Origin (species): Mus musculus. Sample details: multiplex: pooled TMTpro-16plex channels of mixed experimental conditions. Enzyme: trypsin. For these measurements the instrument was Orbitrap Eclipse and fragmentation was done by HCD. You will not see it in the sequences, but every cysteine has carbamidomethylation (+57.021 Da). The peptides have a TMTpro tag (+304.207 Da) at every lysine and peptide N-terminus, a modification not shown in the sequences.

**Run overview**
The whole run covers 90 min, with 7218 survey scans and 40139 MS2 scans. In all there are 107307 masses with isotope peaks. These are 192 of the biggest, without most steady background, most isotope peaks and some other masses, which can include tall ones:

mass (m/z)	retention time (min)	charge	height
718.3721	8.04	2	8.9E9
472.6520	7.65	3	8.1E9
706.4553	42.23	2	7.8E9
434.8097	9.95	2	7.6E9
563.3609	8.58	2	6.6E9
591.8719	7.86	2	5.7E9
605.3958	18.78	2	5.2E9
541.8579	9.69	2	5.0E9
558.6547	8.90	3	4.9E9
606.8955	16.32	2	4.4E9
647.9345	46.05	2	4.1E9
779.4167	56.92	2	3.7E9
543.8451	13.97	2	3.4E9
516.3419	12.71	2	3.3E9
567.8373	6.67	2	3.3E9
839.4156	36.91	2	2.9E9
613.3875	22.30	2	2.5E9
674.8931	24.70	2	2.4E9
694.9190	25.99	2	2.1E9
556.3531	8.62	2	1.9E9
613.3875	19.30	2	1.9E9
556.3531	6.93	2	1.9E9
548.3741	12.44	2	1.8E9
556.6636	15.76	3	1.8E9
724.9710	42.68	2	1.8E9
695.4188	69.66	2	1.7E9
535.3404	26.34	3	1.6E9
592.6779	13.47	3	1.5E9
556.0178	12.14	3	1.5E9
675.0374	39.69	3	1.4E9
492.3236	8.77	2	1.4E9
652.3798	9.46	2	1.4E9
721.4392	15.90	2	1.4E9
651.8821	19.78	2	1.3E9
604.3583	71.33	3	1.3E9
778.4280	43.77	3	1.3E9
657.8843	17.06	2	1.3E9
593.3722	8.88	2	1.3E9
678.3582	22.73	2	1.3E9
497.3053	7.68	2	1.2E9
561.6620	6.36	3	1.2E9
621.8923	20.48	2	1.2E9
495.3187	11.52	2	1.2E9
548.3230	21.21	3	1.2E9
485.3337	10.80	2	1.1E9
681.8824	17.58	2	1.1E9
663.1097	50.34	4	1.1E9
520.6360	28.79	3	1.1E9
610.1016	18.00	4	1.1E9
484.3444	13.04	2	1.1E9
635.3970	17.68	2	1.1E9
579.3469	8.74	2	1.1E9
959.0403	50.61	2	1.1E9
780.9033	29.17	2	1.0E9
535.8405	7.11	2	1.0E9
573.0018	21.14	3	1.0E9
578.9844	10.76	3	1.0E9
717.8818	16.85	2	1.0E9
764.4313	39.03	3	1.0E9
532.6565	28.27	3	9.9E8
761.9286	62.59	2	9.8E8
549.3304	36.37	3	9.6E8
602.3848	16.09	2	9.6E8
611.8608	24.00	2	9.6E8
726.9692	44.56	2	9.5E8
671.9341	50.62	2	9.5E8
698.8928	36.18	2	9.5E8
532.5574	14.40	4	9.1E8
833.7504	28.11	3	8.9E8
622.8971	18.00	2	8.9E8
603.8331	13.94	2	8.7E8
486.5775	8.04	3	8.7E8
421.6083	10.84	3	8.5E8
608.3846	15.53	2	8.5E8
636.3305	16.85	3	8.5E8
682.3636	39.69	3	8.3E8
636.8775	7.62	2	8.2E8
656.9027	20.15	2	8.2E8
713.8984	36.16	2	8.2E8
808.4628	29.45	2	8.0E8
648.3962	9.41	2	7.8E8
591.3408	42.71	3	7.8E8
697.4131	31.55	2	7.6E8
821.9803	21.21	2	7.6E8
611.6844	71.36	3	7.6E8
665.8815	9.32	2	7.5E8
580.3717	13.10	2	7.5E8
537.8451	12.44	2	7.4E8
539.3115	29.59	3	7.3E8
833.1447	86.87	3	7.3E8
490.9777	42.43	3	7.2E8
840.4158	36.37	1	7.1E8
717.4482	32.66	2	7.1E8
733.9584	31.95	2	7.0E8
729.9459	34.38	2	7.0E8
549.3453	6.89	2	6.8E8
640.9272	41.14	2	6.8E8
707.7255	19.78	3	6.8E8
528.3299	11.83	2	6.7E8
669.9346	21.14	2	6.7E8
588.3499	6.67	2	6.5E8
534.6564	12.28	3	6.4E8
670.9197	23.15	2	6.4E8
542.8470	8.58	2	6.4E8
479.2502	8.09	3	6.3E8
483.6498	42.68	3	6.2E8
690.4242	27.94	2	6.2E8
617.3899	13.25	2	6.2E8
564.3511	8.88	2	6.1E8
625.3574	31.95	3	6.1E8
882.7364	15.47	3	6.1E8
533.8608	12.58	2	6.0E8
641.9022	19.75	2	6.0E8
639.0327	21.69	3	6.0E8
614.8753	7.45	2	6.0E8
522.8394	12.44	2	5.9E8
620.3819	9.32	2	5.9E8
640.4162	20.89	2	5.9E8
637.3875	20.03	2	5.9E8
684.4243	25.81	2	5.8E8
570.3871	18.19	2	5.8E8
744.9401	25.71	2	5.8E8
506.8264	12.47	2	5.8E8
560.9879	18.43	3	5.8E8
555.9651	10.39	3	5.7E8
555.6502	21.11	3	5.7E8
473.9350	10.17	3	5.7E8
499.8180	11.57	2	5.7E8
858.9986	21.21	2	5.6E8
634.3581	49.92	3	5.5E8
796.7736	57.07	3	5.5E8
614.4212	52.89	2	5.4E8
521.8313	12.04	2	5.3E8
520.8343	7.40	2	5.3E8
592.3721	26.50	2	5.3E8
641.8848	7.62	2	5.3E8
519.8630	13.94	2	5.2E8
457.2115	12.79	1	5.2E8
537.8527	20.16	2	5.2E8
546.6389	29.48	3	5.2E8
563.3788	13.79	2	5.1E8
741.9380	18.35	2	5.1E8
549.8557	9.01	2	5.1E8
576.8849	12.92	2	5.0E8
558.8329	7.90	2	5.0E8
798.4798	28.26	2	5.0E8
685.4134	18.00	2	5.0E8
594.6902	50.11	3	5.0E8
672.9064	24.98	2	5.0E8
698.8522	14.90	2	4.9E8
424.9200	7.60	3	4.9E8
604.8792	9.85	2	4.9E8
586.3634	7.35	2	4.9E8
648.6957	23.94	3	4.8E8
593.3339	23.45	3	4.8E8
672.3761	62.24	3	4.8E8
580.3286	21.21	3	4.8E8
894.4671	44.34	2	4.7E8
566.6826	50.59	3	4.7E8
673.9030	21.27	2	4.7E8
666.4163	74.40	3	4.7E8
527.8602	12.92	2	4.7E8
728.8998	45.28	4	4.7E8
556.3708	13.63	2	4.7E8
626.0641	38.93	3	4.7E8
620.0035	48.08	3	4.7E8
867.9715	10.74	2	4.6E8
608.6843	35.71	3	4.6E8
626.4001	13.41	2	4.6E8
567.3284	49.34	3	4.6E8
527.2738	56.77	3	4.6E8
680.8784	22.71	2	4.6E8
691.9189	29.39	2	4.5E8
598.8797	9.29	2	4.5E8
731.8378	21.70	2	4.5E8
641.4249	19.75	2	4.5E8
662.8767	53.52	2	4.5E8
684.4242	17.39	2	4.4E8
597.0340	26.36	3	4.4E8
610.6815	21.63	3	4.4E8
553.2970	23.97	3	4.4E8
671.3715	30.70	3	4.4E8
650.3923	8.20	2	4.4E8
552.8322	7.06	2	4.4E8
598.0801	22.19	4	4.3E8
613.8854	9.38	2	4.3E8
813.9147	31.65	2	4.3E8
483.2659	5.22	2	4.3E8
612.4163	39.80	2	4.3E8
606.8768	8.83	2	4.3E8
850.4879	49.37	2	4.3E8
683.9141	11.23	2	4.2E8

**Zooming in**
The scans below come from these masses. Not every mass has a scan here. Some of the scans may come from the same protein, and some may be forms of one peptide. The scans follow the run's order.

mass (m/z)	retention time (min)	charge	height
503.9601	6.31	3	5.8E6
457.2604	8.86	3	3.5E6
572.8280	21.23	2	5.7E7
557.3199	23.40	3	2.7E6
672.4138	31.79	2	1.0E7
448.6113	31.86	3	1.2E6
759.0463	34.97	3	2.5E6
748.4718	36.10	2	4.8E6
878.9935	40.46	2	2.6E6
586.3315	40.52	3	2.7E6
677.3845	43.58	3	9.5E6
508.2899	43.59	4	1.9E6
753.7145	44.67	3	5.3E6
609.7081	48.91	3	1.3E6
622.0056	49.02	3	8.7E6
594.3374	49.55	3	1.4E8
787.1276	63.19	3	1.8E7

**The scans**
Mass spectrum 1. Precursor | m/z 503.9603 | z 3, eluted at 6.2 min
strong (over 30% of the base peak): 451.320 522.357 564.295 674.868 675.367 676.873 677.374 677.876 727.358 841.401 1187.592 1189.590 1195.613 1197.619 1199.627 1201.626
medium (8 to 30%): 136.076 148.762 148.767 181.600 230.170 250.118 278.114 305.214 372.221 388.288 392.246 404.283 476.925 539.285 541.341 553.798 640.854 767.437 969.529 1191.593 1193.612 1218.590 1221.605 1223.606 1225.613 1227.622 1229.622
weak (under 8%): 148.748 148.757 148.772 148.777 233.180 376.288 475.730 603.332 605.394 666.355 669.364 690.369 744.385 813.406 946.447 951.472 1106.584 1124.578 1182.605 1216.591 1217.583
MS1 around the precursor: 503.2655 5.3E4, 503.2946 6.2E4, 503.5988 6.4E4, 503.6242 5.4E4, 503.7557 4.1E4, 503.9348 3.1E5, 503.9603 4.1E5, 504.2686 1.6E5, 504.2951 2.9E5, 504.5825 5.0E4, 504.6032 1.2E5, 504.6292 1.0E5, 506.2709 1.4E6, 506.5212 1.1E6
Likeliest peptide: no peptide assigned

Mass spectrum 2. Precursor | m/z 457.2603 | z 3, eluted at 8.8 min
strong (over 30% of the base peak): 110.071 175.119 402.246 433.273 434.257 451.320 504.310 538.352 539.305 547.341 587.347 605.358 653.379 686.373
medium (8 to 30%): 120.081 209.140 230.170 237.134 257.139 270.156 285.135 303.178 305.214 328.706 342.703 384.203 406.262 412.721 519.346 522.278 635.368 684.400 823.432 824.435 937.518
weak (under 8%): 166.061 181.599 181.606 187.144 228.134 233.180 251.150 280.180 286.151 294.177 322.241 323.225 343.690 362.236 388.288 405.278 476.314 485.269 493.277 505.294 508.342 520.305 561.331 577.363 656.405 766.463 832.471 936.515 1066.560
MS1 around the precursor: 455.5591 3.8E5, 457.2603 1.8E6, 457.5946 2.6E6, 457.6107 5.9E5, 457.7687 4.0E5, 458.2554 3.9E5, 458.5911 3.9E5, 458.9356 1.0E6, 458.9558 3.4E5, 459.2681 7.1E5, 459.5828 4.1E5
Likeliest peptide: EIHFHVQR, probability 99%
Explained peaks: {"110.071": "imm H", "434.257": "b1", "547.341": "b2", "539.305": "y4", "686.373": "y5", "402.246": "y3", "175.119": "y1", "285.135": "internal-HF", "270.156": "y4^2", "305.214": "tag ion", "519.346": "a2", "684.400": "b3", "303.178": "y2", "120.081": "imm F", "823.432": "y6", "342.703": "b3^2", "237.134": "internal-HV", "522.278": "y4-NH3", "406.262": "a1", "257.139": "internal-HF-CO", "209.140": "internal-HV-CO", "384.203": "internal-FHV", "936.515": "y7", "286.151": "y2-NH3", "228.134": "internal-VQ", "251.150": "internal-IH", "656.405": "a3", "343.690": "y5^2"}

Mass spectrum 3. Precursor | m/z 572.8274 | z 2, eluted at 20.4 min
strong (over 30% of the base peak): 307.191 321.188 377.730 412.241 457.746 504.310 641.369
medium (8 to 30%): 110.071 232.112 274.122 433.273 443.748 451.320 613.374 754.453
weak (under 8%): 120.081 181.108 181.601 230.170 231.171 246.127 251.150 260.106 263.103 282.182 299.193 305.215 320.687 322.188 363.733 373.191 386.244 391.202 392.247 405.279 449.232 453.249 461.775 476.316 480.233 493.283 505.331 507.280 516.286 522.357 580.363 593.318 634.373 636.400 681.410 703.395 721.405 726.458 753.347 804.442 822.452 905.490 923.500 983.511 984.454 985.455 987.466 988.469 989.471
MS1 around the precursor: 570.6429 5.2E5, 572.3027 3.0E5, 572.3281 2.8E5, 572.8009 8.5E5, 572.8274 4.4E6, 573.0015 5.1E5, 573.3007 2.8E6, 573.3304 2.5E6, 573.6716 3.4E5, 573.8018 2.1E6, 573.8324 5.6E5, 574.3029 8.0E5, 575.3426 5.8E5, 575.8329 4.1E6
Likeliest peptide: QAHLCVL, probability 98%
Explained peaks: {"504.310": "b2", "457.746": "b5^2", "641.369": "b3", "377.730": "b4^2", "433.273": "b1", "110.071": "imm H", "613.374": "a3", "754.453": "b4", "476.316": "a2", "507.280": "b6^2", "726.458": "a4", "391.202": "y3", "305.215": "tag ion", "373.191": "y3-H2O", "449.232": "b5-NH3^2", "322.188": "internal-AHL", "231.171": "y2", "405.279": "a1"}

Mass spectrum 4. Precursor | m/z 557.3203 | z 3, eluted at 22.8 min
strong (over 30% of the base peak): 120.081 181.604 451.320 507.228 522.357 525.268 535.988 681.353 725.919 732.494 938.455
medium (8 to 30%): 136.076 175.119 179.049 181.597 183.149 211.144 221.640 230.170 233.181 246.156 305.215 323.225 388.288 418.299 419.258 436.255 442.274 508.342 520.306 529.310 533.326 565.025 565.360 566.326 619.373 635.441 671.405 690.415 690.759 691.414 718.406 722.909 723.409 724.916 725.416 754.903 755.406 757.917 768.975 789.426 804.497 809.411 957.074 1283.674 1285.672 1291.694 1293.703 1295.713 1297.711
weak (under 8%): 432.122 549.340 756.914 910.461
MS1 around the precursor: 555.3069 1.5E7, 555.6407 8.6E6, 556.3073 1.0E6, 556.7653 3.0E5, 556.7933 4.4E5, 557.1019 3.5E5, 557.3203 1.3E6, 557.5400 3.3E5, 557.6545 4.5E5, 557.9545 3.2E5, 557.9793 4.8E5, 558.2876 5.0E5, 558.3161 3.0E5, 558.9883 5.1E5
Likeliest peptide: NFDQEPLAK, probability 99%
Explained peaks: {"451.320": "y1", "522.357": "y2", "938.455": "b5", "681.353": "b3", "732.494": "y4", "120.081": "imm F", "305.215": "tag ion", "809.411": "b4", "419.258": "b1", "635.441": "y3", "566.326": "b2", "910.461": "a5"}

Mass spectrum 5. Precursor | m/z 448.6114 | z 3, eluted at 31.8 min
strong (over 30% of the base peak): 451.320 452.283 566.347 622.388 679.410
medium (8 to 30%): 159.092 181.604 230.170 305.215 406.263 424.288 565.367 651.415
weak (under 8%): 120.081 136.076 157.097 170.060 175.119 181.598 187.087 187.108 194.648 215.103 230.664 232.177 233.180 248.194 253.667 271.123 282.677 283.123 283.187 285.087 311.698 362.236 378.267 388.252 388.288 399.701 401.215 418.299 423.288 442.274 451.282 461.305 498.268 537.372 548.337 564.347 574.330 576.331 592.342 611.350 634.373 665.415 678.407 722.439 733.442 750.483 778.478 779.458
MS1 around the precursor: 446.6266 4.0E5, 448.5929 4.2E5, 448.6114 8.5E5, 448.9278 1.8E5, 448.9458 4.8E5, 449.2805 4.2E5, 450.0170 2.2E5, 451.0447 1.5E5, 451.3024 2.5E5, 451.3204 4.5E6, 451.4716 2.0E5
Likeliest peptide: FLGGVDK, probability 99%
Explained peaks: {"566.347": "y2", "679.410": "b4", "452.283": "b1", "451.320": "y1", "622.388": "b3", "305.215": "tag ion", "424.288": "a1", "565.367": "b2", "651.415": "a4", "548.337": "y2-H2O", "537.372": "a2", "157.097": "internal-GV", "750.483": "a5", "120.081": "imm F", "779.458": "y5", "665.415": "y3", "215.103": "internal-VD", "778.478": "b5", "722.439": "y4", "187.108": "internal-VD-CO"}

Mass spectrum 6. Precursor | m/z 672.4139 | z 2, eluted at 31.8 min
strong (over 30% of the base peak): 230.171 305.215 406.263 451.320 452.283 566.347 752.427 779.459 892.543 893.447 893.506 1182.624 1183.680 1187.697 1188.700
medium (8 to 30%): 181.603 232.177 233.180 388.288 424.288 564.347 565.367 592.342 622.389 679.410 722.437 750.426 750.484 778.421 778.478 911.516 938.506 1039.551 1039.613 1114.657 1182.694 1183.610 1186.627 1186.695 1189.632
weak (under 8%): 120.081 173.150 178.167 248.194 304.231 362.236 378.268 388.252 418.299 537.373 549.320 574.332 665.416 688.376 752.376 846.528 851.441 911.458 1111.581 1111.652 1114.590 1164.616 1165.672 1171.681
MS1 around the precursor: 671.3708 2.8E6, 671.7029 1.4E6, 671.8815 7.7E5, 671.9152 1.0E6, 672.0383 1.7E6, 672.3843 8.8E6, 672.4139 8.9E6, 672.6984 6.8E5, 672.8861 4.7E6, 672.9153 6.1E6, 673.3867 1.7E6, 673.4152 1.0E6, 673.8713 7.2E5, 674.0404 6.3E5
Same neutral mass as scan 5, at another charge and at about the same time. Recurring here: scan 5's b3, b4, b5, y1, y2, y3, y4 and y5.
Likeliest peptide: FLGGVDK, probability 99%
Explained peaks: {"451.320": "y1", "452.283": "b1", "566.347": "y2", "779.459": "y5", "305.215": "tag ion", "893.506": "b6", "892.543": "y6", "565.367": "b2", "424.288": "a1", "679.410": "b4", "778.478": "b5", "622.389": "b3", "722.437": "y4", "750.484": "a5", "537.373": "a2", "665.416": "y3", "549.320": "y2-NH3", "120.081": "imm F"}

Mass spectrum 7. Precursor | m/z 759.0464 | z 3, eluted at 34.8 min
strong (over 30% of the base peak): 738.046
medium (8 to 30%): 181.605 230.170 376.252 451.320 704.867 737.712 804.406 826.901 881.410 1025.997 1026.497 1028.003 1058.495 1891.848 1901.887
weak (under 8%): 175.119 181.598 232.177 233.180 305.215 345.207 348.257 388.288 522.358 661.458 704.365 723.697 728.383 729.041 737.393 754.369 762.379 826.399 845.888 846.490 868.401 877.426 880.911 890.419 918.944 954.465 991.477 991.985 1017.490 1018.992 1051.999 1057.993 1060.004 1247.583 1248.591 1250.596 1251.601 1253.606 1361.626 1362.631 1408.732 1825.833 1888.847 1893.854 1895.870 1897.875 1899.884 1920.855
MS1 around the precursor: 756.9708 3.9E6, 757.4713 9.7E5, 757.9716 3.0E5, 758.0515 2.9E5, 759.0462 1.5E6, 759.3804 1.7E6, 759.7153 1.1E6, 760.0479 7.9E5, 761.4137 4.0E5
Likeliest peptide: AM[Oxidation]TEDGFLAVCSEAK and a sodium ion in place of a proton (+21.982 Da), position not fixed by the fragments, probability 30%
Explained peaks: {"737.712": "precursor-CH4SO^3", "451.320": "y1", "804.406": "b5-CH4SO", "376.252": "b1", "1899.884": "y14", "704.365": "y10^2", "348.257": "a1", "826.399": "y12^2", "522.358": "y2", "305.215": "tag ion", "868.401": "b5"}

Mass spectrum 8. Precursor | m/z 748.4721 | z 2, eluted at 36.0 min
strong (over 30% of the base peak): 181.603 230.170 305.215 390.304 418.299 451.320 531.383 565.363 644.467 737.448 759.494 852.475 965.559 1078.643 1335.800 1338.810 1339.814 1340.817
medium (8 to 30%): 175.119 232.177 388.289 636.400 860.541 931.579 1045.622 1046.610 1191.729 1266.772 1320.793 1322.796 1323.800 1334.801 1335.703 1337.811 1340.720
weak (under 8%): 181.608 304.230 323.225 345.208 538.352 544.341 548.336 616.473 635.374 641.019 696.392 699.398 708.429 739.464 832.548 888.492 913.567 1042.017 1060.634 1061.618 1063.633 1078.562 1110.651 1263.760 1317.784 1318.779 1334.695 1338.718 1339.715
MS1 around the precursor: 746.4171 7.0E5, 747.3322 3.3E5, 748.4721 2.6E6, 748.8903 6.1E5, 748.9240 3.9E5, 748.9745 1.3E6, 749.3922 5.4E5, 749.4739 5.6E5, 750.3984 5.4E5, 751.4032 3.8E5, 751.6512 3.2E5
Likeliest peptide: ILLDTANK, probability 99%
Explained peaks: {"418.299": "b1", "759.494": "b4", "531.383": "b2", "737.448": "y4", "305.215": "tag ion", "1078.643": "y7", "390.304": "a1", "451.320": "y1", "565.363": "y2", "852.475": "y5", "644.467": "b3", "965.559": "y6", "636.400": "y3", "860.541": "b5", "931.579": "b6", "1045.622": "b7", "548.336": "y2-NH3", "616.473": "a3", "913.567": "b6-H2O", "1061.618": "y7-NH3", "739.464": "precursor-H2O^2", "832.548": "a5", "1060.634": "y7-H2O"}

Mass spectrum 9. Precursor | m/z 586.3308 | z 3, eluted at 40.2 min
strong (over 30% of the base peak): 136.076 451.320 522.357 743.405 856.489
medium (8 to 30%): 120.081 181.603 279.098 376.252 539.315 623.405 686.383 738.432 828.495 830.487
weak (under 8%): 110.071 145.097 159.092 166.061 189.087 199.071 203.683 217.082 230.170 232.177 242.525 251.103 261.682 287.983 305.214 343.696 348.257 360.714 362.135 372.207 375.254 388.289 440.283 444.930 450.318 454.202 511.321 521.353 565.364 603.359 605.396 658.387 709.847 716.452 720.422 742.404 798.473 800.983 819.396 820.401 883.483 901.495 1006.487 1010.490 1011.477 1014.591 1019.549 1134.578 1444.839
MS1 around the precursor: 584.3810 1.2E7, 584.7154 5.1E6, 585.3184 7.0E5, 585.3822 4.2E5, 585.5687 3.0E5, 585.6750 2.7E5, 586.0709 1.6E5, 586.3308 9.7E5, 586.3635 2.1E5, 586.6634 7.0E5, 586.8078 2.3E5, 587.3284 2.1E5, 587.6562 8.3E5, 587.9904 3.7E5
Likeliest peptide: AYFGIYDTAK, probability 99%
Explained peaks: {"743.405": "b4", "451.320": "y1", "856.489": "b5", "136.076": "imm Y", "522.357": "y2", "539.315": "b2", "623.405": "y3", "738.432": "y4", "828.495": "a5", "686.383": "b3", "376.252": "b1", "120.081": "imm F", "279.098": "internal-YD", "901.495": "y5", "720.422": "y4-H2O", "305.214": "tag ion", "658.387": "a3", "360.714": "y4-H2O^2", "883.483": "y5-H2O", "1134.578": "b7", "251.103": "internal-YD-CO", "348.257": "a1", "1019.549": "b6", "217.082": "internal-DT", "511.321": "a2", "189.087": "internal-DT-CO", "605.396": "y3-H2O", "199.071": "internal-DT-H2O", "261.682": "y2^2"}

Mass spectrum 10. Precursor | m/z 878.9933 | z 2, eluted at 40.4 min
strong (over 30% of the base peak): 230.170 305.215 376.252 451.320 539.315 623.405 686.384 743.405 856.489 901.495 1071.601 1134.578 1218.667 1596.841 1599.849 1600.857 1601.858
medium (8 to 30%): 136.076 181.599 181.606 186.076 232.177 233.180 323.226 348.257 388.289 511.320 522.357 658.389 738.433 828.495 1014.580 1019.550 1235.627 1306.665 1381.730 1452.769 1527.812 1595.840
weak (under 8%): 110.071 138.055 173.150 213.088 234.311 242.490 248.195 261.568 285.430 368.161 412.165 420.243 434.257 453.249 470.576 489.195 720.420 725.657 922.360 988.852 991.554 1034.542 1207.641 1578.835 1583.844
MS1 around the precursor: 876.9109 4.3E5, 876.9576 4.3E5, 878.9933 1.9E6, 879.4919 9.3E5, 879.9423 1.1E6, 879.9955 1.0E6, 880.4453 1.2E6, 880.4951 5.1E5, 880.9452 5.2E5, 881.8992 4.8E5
Same neutral mass as scan 9, in a different charge state and at about the same time. Recurring here: that scan's b5, b6, b7, y1, y2, y3, y4 and y5.
Likeliest peptide: AYFGIYDTAK, probability 99%
Explained peaks: {"376.252": "b1", "451.320": "y1", "743.405": "b4", "1134.578": "b7", "901.495": "y5", "539.315": "b2", "623.405": "y3", "856.489": "b5", "686.384": "b3", "305.215": "tag ion", "1071.601": "y7", "1218.667": "y8", "348.257": "a1", "522.357": "y2", "1019.550": "b6", "828.495": "a5", "738.433": "y4", "1381.730": "y9", "1235.627": "b8", "511.320": "a2", "658.389": "a3", "1306.665": "b9", "136.076": "imm Y", "1014.580": "y6", "720.420": "y4-H2O", "991.554": "a6", "368.161": "internal-YFG"}

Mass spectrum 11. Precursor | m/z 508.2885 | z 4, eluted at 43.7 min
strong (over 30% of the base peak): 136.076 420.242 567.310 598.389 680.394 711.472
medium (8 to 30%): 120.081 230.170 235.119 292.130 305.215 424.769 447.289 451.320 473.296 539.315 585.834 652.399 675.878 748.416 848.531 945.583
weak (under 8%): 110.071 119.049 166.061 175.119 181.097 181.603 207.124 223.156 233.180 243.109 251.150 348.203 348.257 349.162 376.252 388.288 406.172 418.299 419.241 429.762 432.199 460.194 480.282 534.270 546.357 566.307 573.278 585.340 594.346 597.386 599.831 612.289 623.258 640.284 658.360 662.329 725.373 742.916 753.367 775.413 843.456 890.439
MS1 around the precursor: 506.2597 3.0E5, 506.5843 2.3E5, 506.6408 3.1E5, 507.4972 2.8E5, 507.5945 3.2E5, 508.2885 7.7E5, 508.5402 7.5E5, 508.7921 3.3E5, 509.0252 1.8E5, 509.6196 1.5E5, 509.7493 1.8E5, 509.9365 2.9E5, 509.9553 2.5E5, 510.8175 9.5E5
Likeliest peptide: DFIYQNPHIFK, probability 99%
Explained peaks: {"567.310": "b2", "420.242": "b1", "598.389": "y2", "136.076": "imm Y", "711.472": "y3", "680.394": "b3", "539.315": "a2", "473.296": "y5^2", "451.320": "y1", "235.119": "internal-PH", "675.878": "y8^2", "424.769": "y4^2", "120.081": "imm F", "945.583": "y5", "585.834": "y7-NH3^2", "652.399": "a3", "305.215": "tag ion", "848.531": "y4", "292.130": "internal-YQ", "223.156": "internal-HI-CO", "251.150": "internal-HI", "207.124": "internal-PH-CO", "110.071": "imm H", "406.172": "internal-YQN", "348.203": "internal-PHI", "243.109": "internal-QN", "594.346": "y7^2", "843.456": "b4", "349.162": "internal-NPH"}

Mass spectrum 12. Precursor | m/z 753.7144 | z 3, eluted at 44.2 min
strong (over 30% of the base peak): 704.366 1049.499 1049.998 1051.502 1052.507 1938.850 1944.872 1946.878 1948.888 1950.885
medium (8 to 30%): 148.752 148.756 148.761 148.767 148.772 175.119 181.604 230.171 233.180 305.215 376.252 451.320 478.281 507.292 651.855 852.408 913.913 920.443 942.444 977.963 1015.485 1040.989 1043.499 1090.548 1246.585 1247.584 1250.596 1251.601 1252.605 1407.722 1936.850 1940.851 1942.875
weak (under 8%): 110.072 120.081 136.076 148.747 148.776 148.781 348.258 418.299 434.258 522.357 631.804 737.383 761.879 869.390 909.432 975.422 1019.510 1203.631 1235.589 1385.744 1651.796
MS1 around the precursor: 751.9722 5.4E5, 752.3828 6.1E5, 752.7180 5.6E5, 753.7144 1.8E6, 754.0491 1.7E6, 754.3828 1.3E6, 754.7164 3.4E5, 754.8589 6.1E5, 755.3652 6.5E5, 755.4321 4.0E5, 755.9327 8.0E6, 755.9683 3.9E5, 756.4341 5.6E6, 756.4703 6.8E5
Likeliest peptide: AMTEDGFLAVCSEAK and a sodium ion in place of a proton (+21.982 Da), position not fixed by the fragments, probability 90%
Explained peaks: {"704.366": "y10^2", "451.320": "y1", "852.408": "b5", "376.252": "b1", "942.444": "y14^2", "305.215": "tag ion", "1090.548": "y7", "920.443": "y5", "507.292": "b2", "1407.722": "y10", "909.432": "b6", "522.357": "y2", "1651.796": "y12", "737.383": "b4", "348.258": "a1", "1019.510": "y6", "1203.631": "y8", "761.879": "y11^2", "120.081": "imm F"}

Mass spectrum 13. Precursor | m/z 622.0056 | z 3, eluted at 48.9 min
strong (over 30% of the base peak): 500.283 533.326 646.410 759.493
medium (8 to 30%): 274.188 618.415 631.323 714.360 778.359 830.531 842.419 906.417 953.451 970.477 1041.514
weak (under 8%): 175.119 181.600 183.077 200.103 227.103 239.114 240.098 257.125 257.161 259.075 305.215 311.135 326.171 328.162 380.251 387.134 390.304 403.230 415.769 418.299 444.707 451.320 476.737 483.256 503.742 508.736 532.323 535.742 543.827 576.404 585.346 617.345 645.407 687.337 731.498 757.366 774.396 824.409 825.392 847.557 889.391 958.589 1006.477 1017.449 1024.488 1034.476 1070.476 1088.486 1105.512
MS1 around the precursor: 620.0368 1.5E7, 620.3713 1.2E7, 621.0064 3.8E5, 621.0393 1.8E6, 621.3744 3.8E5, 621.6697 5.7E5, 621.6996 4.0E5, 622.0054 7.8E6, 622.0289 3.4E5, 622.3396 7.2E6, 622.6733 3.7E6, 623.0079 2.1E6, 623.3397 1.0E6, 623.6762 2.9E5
Likeliest peptide: LDLIAQQM[Oxidation]MPEVR, probability 99%
Explained peaks: {"646.410": "b3", "533.326": "b2", "759.493": "b4", "500.283": "y4", "842.419": "y7-CH4SO", "631.323": "y5", "830.531": "b5", "714.360": "y6-CH4SO", "1041.514": "y9-CH4SO", "274.188": "y2", "778.359": "y6", "906.417": "y7", "970.477": "y8-CH4SO", "618.415": "a3", "175.119": "y1", "200.103": "internal-AQ", "483.256": "y4-NH3", "1105.512": "y9", "1034.476": "y8", "731.498": "a4", "418.299": "b1", "958.589": "b6", "889.391": "y7-NH3", "1017.449": "y8-NH3", "508.736": "y8-H2O^2", "444.707": "y7-H2O^2", "227.103": "internal-PE", "257.125": "internal-QQ", "1088.486": "y9-NH3", "328.162": "internal-AQQ", "403.230": "y3", "390.304": "a1", "326.171": "internal-PEV", "257.161": "y2-NH3", "305.215": "tag ion"}

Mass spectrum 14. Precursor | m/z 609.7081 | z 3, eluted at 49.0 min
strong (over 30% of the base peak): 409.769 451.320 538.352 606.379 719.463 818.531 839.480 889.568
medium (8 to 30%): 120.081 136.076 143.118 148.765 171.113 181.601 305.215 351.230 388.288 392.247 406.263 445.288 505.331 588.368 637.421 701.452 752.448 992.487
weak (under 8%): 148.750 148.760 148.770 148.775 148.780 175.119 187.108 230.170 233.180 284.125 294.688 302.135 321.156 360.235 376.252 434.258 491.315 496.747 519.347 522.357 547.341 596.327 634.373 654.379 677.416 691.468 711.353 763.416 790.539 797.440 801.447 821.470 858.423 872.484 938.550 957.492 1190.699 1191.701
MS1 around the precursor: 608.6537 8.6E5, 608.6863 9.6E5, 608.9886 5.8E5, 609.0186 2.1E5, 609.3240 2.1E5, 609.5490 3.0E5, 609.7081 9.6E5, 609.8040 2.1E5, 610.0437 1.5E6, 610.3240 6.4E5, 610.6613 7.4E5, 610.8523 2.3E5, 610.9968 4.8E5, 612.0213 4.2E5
Likeliest peptide: TISLVAVSDVSK, probability 99%
Explained peaks: {"719.463": "b4", "538.352": "y2", "451.320": "y1", "889.568": "b6", "818.531": "b5", "606.379": "b3", "839.480": "y5", "588.368": "b3-H2O", "637.421": "y3", "752.448": "y4", "701.452": "b4-H2O", "305.215": "tag ion", "406.263": "b1", "171.113": "internal-VA", "143.118": "internal-VA-CO", "187.108": "internal-VS", "519.347": "b2", "302.135": "internal-VSD", "284.125": "internal-VSD-H2O", "691.468": "a4", "938.550": "y6", "790.539": "a5", "821.470": "y5-H2O", "1190.699": "b9"}

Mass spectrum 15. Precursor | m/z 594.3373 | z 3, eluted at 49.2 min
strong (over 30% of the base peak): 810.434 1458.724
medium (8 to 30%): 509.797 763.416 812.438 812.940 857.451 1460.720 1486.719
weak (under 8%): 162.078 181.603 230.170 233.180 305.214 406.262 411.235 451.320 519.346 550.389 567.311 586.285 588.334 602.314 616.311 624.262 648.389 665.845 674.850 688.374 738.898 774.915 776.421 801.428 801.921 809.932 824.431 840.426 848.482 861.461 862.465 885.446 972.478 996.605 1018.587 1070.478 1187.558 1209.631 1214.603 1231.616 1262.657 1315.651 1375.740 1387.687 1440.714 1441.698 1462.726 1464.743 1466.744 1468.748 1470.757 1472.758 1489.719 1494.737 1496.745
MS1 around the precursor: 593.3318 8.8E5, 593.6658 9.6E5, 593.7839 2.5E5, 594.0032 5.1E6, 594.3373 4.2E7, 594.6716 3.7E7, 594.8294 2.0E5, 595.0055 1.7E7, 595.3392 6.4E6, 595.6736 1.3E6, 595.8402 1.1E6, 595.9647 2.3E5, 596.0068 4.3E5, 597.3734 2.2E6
Likeliest peptide: no reliable match

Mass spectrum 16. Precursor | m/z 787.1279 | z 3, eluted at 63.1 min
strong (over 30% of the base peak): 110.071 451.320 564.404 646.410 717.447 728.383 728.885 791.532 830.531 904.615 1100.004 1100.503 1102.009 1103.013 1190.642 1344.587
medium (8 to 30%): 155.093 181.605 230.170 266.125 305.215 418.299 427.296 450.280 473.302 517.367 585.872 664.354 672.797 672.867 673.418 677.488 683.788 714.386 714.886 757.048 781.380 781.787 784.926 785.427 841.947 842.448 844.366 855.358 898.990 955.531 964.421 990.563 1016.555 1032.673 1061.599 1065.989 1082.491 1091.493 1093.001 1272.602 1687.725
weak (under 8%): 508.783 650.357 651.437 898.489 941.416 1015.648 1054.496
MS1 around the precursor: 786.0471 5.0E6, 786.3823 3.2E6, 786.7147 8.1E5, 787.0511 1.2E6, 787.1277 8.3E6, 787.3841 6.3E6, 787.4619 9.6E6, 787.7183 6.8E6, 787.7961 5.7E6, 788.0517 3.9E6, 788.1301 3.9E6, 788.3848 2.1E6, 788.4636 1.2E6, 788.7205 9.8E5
Likeliest peptide: LVEALCAEHQINLIK, probability 99%
Explained peaks: {"451.320": "y1", "1190.642": "b8", "728.885": "b10^2 isotope", "791.532": "y4", "717.447": "b4", "110.071": "imm H", "564.404": "y2", "904.615": "y5", "830.531": "b5", "728.383": "b10^2", "646.410": "b3", "418.299": "b1", "664.354": "b9^2", "1061.599": "b7", "677.488": "y3", "842.448": "b12^2 isotope", "990.563": "b6", "841.947": "b12^2", "305.215": "tag ion", "517.367": "b2", "1032.673": "y6", "785.427": "b11^2 isotope", "784.926": "b11^2", "898.489": "b13^2", "1015.648": "y6-NH3"}

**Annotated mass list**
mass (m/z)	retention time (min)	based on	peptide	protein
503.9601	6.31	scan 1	unassigned	-
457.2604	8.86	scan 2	EIHFHVQR	Lclat1
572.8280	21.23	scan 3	QAHLCVL	Rps12
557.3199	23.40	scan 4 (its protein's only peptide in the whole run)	NFDQEPLAK	Unc5b (rests on one peptide)
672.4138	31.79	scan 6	FLGGVDK	Slc25a5
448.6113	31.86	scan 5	FLGGVDK	Slc25a5
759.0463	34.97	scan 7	AM[Oxidation]TEDGFLAVCSEAK with a sodium ion in place of a proton (+21.982 Da) (unlocalised) (only a guess)	Asns, if the peptide is right
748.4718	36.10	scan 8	ILLDTANK	Asns
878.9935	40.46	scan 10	AYFGIYDTAK	Slc25a5
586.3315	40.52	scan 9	AYFGIYDTAK	Slc25a5
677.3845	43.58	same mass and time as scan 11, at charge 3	DFIYQNPHIFK	Prmt3
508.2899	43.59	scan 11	DFIYQNPHIFK	Prmt3
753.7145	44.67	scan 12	AMTEDGFLAVCSEAK plus a sodium ion in place of a proton (+21.982 Da), site not determined	Asns
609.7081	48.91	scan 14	TISLVAVSDVSK	Prmt3
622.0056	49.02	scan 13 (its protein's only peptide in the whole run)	LDLIAQQM[Oxidation]MPEVR	Atp6v1e1 (rests on one peptide)
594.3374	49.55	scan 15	unassigned	-
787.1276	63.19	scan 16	LVEALCAEHQINLIK	Rps12

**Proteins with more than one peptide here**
- Scans 3 and 16: 2 peptides of Small ribosomal subunit protein eS12 (Rps12, P63323). These scans cover residues 46-52 and 64-78 of its 132 residues.
- Scans 5, 6, 9 and 10: 2 peptides of ADP/ATP translocase 2 (Slc25a5, P51881). These scans cover residues 99-105 and 190-199 of its 298 residues.
- Scans 8 and 12: 2 peptides of Asparagine synthetase [glutamine-hydrolyzing] (Asns, Q61024). These scans cover residues 124-131 and 148-162 of its 561 residues. Scan 7 may belong here too.
- Scans 11 and 14: 2 peptides of Protein arginine N-methyltransferase 3 (Prmt3, Q922H1). These scans cover residues 242-252 and 361-372 of its 528 residues.